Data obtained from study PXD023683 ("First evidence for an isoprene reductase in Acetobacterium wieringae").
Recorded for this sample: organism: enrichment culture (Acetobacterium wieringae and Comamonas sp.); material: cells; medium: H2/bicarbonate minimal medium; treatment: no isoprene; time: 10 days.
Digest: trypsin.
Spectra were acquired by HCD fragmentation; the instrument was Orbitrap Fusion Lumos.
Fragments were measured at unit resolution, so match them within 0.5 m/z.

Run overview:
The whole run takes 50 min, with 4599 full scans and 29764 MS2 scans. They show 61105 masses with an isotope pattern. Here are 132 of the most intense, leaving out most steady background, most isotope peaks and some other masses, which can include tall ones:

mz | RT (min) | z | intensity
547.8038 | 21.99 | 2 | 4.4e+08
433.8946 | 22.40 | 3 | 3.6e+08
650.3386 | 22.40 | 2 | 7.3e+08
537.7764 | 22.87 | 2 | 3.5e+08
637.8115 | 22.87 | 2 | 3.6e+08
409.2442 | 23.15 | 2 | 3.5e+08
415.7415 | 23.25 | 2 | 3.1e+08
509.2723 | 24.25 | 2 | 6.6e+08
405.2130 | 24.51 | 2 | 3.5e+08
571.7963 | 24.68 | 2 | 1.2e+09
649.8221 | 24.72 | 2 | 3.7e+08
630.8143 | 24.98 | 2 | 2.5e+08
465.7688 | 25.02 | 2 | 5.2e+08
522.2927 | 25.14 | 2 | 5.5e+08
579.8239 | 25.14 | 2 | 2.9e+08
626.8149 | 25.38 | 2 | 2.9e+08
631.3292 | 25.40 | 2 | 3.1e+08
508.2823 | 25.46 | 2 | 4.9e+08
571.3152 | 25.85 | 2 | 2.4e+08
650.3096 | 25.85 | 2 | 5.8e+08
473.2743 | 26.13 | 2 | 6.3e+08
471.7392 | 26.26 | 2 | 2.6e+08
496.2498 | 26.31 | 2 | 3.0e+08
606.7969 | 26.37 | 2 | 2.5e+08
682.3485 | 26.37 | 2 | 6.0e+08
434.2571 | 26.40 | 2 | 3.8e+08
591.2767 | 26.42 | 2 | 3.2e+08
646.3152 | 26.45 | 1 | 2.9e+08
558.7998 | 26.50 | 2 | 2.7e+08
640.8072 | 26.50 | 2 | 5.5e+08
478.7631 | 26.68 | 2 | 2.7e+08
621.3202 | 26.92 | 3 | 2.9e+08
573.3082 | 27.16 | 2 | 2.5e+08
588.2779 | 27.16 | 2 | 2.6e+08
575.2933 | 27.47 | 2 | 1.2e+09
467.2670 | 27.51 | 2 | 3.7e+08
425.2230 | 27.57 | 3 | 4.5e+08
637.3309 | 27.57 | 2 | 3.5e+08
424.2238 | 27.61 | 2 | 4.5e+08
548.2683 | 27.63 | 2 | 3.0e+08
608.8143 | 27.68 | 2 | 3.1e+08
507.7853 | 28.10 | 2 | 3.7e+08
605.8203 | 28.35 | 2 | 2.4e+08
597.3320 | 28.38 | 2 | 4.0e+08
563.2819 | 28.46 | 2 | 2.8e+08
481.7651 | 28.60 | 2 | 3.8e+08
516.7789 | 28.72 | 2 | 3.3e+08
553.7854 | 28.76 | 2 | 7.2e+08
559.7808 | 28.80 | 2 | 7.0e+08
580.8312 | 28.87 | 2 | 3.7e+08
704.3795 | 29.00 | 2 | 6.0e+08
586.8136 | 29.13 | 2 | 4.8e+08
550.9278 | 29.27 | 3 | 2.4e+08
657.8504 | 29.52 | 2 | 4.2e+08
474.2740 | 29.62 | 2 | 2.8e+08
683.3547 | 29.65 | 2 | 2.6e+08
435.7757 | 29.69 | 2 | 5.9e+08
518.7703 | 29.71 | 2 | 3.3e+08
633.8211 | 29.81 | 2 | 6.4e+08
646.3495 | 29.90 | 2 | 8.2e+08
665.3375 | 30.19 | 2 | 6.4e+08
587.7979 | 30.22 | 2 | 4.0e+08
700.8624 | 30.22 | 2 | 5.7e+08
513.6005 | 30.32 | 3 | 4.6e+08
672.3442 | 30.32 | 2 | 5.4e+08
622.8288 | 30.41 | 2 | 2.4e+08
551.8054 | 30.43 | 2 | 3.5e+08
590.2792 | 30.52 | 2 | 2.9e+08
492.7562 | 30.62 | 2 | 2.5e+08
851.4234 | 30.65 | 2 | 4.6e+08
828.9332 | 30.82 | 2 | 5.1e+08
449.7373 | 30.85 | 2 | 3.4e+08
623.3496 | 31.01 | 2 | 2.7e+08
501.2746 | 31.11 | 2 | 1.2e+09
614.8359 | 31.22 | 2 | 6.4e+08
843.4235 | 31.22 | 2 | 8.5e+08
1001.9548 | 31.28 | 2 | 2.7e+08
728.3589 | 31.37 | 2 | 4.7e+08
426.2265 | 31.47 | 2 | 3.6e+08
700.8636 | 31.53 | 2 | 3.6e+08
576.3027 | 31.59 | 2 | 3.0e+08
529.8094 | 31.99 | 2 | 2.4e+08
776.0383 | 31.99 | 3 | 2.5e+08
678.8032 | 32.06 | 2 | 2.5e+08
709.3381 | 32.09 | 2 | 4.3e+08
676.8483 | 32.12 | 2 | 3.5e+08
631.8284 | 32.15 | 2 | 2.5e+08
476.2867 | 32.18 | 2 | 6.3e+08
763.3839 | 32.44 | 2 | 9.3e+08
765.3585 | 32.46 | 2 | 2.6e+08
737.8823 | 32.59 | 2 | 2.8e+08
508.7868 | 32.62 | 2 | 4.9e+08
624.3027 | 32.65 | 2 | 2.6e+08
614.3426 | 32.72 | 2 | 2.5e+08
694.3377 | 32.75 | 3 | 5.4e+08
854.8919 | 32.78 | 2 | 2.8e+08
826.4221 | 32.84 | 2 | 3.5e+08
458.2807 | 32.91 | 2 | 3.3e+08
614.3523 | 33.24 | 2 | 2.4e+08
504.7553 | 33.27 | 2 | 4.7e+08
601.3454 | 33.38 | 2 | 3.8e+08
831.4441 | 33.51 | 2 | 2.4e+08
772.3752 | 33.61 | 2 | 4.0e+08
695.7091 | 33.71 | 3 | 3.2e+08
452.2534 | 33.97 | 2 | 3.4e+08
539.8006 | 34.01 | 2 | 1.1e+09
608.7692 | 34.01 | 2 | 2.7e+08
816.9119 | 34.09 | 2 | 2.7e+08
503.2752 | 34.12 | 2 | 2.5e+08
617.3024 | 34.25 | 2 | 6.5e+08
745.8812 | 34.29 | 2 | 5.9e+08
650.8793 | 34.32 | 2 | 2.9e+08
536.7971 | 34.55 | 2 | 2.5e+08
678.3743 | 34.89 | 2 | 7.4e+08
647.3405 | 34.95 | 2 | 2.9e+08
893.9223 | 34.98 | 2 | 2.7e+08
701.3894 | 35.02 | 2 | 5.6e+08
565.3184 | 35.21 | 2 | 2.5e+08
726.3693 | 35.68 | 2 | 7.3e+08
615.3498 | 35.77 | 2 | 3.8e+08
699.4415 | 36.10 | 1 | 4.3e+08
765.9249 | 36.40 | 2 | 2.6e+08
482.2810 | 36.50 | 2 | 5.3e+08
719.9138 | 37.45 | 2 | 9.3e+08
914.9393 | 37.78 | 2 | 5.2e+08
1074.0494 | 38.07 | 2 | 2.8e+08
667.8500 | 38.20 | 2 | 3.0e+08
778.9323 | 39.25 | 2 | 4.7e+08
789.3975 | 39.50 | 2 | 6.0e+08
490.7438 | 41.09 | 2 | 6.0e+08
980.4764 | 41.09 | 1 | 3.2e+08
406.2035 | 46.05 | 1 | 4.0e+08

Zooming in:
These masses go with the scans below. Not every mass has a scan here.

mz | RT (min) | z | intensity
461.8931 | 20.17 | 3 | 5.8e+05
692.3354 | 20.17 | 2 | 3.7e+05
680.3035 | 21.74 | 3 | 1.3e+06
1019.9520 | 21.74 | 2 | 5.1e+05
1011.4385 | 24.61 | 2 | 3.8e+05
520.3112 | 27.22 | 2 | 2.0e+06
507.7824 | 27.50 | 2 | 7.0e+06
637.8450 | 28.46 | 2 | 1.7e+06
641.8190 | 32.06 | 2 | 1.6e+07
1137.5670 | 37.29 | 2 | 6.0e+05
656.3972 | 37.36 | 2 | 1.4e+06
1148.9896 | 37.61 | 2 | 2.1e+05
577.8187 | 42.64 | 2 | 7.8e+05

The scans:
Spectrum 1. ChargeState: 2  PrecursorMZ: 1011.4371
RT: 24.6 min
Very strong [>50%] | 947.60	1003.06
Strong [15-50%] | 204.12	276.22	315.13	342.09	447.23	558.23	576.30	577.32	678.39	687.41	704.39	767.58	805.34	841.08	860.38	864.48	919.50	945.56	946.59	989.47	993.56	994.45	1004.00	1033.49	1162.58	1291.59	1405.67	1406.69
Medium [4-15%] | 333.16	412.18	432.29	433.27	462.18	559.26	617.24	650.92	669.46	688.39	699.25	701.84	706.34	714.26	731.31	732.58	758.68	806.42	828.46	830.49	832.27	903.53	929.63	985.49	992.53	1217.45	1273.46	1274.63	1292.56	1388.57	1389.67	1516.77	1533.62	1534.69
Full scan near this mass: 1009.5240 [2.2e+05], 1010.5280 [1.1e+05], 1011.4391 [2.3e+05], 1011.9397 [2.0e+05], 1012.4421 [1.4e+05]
Annotated peaks:
204.12,y2
333.16,y3
342.09,b3
447.23,y4
576.30,y5
577.32,y5 isotope
617.24,b5
687.41,y6-NH3
704.39,y6
714.26,b6-NH3
731.31,b6
767.58,y13^2
805.34,y7
806.42,y7 isotope
841.08,y14^2
860.38,b7
919.50,y8
989.47,b8
1033.49,y9
1162.58,y10
1217.45,b10
1291.59,y11
1292.56,y11 isotope
1388.57,y12-NH3
1389.67,y12-NH3 isotope
1405.67,y12
1406.69,y12 isotope
1533.62,y13
ID: [Gln->pyro-Glu]-QTEFKNEENNTQENEGK (99%)

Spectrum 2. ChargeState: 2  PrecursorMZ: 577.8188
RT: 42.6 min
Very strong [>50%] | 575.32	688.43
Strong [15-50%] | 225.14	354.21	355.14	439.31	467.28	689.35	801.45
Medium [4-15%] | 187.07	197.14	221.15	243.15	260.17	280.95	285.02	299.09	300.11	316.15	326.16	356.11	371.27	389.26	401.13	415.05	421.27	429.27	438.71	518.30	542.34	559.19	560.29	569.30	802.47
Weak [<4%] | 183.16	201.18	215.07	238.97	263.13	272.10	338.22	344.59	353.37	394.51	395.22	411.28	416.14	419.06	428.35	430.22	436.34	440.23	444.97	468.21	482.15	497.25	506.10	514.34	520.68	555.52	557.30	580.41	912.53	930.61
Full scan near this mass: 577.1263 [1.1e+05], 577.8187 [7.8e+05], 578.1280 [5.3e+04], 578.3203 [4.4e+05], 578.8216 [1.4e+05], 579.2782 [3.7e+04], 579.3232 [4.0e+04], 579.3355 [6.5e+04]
Annotated peaks:
197.14,a2
225.14,b2
243.15,y2-NH3
260.17,y2
326.16,a3
354.21,b3
371.27,y3-H2O
389.26,y3
439.31,a4
467.28,b4
468.21,b4 isotope
518.30,y4
557.30,y5-H2O
575.32,y5
580.41,b5
688.43,y6
689.35,y6 isotope
801.45,y7
802.47,y7 isotope
912.53,y8-H2O
930.61,y8
ID: [Gln->pyro-Glu]-QLEILGEELK (99%)

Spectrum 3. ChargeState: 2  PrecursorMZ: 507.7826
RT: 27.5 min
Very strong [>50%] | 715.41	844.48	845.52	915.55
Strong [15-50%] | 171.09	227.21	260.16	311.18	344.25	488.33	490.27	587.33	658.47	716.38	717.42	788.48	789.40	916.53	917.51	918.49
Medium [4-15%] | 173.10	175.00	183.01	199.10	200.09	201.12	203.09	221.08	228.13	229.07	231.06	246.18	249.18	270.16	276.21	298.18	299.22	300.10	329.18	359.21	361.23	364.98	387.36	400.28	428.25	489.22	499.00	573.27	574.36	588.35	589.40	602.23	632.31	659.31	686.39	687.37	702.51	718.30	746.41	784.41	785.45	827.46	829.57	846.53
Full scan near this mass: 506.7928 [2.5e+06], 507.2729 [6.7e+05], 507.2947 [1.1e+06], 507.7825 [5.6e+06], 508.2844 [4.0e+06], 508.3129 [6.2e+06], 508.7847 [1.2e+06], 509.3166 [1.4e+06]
Annotated peaks:
171.09,b2
175.00,y1
246.18,y2
300.10,b3
329.18,a4
359.21,y3
400.28,a5
428.25,b5
488.33,y4
489.22,y4 isotope
587.33,y5
588.35,y5 isotope
658.47,y6
659.31,y6 isotope
715.41,y7
716.38,y7 isotope
827.46,y8-NH3
844.48,y8
845.52,y8 isotope
915.55,y9
916.53,y9 isotope
ID: VAEGAVELAR (99%)

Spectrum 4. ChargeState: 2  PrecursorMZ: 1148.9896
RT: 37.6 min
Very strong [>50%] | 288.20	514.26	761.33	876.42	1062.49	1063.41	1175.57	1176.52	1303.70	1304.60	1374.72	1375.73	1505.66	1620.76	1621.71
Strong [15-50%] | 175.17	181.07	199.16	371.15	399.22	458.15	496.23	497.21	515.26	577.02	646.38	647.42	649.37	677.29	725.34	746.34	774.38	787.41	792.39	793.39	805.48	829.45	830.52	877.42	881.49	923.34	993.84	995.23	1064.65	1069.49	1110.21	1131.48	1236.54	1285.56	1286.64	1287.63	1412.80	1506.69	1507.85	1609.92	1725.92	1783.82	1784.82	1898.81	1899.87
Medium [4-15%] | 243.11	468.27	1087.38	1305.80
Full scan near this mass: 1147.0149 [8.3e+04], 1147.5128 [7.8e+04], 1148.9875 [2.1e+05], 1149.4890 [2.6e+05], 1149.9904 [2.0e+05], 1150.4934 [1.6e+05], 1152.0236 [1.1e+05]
Annotated peaks:
175.17,y1
181.07,b2-H2O
199.16,b2
288.20,y2
371.15,a4
399.22,b4
496.23,b5-H2O
514.26,b5
646.38,y5
647.42,y5 isotope
649.37,a6
677.29,b6
761.33,y6
774.38,b7-H2O
792.39,b7
793.39,b7 isotope
876.42,y7
877.42,y7 isotope
923.34,b8
1062.49,y8
1063.41,y8 isotope
1175.57,y9
1176.52,y9 isotope
1285.56,y10-H2O
1286.64,y10-NH3
1287.63,y10-NH3 isotope
1303.70,y10
1304.60,y10 isotope
1374.72,y11
1375.73,y11 isotope
1505.66,y12
1506.69,y12 isotope
1620.76,y13
1783.82,y14
1784.82,y14 isotope
1898.81,y15
ID: PTAEDYDMAQLWDDNEDIR (99%)

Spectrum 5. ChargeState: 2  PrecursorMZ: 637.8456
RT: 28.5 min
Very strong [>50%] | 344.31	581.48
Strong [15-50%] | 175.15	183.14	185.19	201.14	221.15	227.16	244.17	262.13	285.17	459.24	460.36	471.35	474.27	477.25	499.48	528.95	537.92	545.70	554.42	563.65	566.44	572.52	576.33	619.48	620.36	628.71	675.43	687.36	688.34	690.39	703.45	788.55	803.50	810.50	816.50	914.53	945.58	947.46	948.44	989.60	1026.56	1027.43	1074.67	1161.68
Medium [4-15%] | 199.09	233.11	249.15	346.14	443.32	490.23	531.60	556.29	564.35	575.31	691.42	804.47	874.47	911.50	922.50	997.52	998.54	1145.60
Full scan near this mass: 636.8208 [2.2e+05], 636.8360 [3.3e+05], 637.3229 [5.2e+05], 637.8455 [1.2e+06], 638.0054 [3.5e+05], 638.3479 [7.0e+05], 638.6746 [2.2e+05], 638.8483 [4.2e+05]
Annotated peaks:
183.14,b2-H2O
201.14,b2
244.17,y2-H2O
262.13,y2
443.32,y4-NH3
459.24,b4
460.36,y4
528.95,y9-H2O^2
537.92,y9^2
554.42,b5-H2O
575.31,y5
581.48,y10^2
628.71,parent-H2O^2
703.45,y6
816.50,y7
914.53,b8
945.58,y8
1074.67,y9
1161.68,y10
ID: LSEEIKDVVDK (99%)

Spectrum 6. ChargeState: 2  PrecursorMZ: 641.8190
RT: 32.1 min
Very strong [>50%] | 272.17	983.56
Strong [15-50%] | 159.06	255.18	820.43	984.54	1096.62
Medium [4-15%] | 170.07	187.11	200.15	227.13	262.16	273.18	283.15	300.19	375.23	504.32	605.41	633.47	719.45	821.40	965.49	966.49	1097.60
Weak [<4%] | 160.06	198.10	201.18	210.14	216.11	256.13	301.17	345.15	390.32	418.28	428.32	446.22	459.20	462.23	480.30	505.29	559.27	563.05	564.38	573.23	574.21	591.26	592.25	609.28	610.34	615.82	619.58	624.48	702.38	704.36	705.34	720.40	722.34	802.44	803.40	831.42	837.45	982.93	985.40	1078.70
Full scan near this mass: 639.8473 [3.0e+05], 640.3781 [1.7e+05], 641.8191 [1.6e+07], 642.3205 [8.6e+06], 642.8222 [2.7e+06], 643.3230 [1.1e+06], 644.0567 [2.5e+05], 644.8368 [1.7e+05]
Annotated peaks:
262.16,y2
272.17,a2
283.15,b2-NH3
300.19,b2
375.23,y3
446.22,b3-NH3
504.32,y4
505.29,y4 isotope
605.41,y5
719.45,y6
720.40,y6 isotope
803.40,y7-NH3
820.43,y7
821.40,y7 isotope
965.49,y8-H2O
983.56,y8
984.54,y8 isotope
1096.62,y9
1097.60,y9 isotope
ID: WLYTNTELDK (99%)

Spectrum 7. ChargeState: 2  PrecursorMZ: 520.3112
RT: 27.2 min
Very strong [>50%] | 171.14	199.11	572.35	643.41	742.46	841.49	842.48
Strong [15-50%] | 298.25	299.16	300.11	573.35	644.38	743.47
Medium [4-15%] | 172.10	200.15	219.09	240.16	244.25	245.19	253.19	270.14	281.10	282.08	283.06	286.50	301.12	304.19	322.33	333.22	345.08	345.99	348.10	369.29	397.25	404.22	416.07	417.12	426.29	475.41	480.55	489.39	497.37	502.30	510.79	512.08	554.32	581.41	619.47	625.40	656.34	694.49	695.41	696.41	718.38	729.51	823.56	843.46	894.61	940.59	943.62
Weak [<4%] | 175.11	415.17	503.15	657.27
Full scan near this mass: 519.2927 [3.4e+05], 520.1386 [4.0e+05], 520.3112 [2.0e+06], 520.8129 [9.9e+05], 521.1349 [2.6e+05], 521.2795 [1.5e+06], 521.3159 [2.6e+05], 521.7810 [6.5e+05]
Annotated peaks:
171.14,a2
199.11,b2
270.14,a3
298.25,b3
322.33,y7^2
333.22,y3
369.29,a4
397.25,b4
404.22,y4
475.41,y5
554.32,y6-H2O
572.35,y6
573.35,y6 isotope
625.40,y7-H2O
643.41,y7
644.38,y7 isotope
742.46,y8
743.47,y8 isotope
823.56,y9-H2O
841.49,y9
842.48,y9 isotope
940.59,y10
ID: VVVVAPAAGEK (99%)

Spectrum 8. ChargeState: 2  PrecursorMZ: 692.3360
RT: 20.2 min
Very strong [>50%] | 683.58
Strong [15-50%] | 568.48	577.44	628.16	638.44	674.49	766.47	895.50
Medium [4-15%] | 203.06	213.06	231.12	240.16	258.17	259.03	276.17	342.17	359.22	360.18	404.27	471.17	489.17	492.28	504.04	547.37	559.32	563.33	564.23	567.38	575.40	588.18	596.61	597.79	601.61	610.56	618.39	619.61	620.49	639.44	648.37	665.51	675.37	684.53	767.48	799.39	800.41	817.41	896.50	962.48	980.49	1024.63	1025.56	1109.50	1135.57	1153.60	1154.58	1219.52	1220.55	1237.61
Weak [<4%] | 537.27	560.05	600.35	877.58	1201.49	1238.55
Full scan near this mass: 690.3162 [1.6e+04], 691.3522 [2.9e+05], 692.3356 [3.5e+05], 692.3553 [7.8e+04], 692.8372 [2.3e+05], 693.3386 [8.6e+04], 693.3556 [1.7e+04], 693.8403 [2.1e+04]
Annotated peaks:
203.06,a2
213.06,b2-H2O
231.12,b2
258.17,y2-H2O
276.17,y2
342.17,b3-H2O
360.18,b3
404.27,y3
471.17,b4-H2O
489.17,b4
567.38,y4
568.48,y9-H2O^2
577.44,y9^2
600.35,b5-H2O
618.39,b5
628.16,y10^2
638.44,y5
639.44,y5 isotope
683.58,parent-H2O^2
766.47,y6
767.48,y6 isotope
799.39,b7-H2O
817.41,b7
877.58,y7-H2O
895.50,y7
896.50,y7 isotope
962.48,b8-H2O
980.49,b8
1024.63,y8
1025.56,y8 isotope
1135.57,y9-H2O
1153.60,y9
1154.58,y9 isotope
1219.52,b10-H2O
ID: ETEEEKAYKEK (99%)

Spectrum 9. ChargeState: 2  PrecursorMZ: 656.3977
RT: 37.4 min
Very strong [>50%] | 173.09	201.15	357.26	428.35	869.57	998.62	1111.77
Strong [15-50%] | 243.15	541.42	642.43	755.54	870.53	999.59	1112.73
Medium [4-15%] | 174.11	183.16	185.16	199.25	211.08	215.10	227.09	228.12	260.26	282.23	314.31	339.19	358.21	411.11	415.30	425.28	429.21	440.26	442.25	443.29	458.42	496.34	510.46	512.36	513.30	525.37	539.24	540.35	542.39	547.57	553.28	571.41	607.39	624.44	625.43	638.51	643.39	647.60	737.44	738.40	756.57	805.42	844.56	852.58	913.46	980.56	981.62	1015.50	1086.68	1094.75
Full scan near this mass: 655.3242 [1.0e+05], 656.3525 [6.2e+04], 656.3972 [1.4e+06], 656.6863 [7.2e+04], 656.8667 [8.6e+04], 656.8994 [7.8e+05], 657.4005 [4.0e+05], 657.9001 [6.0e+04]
Annotated peaks:
173.09,a2
183.16,b2-H2O
201.15,b2
243.15,y2-NH3
260.26,y2
314.31,b3
339.19,y3-H2O
357.26,y3
358.21,y3 isotope
415.30,a4
425.28,b4-H2O
428.35,y4
429.21,y4 isotope
443.29,b4
539.24,b5-H2O
540.35,b5-NH3
541.42,y5
542.39,y5 isotope
624.44,y6-H2O
625.43,y6-NH3
642.43,y6
643.39,y6 isotope
737.44,y7-H2O
755.54,y7
756.57,y7 isotope
852.58,y8-NH3
869.57,y8
870.53,y8 isotope
980.56,y9-H2O
981.62,y9-NH3
998.62,y9
999.59,y9 isotope
1094.75,y10-NH3
1111.77,y10
1112.73,y10 isotope
ID: TVLENLTLAPIK (99%)

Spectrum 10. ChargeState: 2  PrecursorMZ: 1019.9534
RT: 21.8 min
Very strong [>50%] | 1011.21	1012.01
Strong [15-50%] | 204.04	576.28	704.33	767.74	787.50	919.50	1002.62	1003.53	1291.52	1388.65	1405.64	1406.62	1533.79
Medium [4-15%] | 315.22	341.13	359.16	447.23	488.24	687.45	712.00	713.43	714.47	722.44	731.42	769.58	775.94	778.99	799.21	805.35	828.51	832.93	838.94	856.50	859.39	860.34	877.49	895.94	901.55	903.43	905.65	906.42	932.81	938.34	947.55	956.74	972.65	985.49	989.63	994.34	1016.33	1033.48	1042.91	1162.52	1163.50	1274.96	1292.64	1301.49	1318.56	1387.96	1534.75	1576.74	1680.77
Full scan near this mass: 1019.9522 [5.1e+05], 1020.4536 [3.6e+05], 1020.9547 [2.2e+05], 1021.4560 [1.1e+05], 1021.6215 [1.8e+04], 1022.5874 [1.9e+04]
Relative to scan 1, this peptide measures about 17.03 Da heavier. Shared peaks include scan 1's y6, y7, y8, y9, y10, y11, y12 and y13. Shifted by that mass: scan 1's b3 to 359.16, b7 to 877.49.
Annotated peaks:
204.04,y2
315.22,y3-H2O
341.13,b3-H2O
359.16,b3
447.23,y4
488.24,b4-H2O
576.28,y5
704.33,y6
731.42,b6-NH3
805.35,y7
859.39,b7-H2O
877.49,b7
905.65,y15^2
919.50,y8
1011.21,parent-H2O^2
1033.48,y9
1162.52,y10
1163.50,y10 isotope
1291.52,y11
1292.64,y11 isotope
1318.56,b11-NH3
1405.64,y12
1406.62,y12 isotope
1533.79,y13
1534.75,y13 isotope
1680.77,y14
ID: QTEFKNEENNTQENEGK (99%)

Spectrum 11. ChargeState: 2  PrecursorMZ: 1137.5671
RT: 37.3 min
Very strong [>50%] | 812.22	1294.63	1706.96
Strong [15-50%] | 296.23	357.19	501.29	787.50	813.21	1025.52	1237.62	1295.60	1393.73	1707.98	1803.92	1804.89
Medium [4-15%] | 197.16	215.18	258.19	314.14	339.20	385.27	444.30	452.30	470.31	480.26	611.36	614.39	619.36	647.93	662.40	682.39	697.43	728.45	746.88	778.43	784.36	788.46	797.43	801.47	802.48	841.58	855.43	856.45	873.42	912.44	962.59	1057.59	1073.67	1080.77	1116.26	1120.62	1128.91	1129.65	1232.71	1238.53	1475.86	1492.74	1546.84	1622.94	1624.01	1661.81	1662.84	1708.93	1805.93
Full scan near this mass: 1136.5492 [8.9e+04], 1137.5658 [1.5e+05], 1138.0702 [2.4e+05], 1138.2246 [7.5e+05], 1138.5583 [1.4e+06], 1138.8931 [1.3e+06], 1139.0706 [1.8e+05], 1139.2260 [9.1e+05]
Annotated peaks:
215.18,a2
258.19,y2-H2O
444.30,y4
501.29,y5
614.39,y6
728.45,y7 or b6
841.58,y8
1025.52,b10-NH3
1080.77,y20^2
1128.91,parent-H2O^2
1232.71,y11
1475.86,y14
1546.84,y15 or b14
1661.81,y16
1662.84,y16 isotope
ID: [Carbamyl]-AKEQLDAGADYLDLNIGPAEK (35%)

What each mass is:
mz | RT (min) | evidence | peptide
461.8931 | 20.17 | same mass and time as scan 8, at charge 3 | ETEEEKAYKEK
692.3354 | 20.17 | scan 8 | ETEEEKAYKEK
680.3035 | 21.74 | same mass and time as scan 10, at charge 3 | QTEFKNEENNTQENEGK
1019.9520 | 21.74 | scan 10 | QTEFKNEENNTQENEGK
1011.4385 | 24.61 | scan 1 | [Gln->pyro-Glu]-QTEFKNEENNTQENEGK
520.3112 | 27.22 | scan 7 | VVVVAPAAGEK
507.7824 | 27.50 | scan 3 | VAEGAVELAR
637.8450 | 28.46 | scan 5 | LSEEIKDVVDK
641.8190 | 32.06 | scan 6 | WLYTNTELDK
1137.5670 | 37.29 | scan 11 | [Carbamyl]-AKEQLDAGADYLDLNIGPAEK (only a guess)
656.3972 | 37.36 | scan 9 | TVLENLTLAPIK
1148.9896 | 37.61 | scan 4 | PTAEDYDMAQLWDDNEDIR
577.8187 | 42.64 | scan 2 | [Gln->pyro-Glu]-QLEILGEELK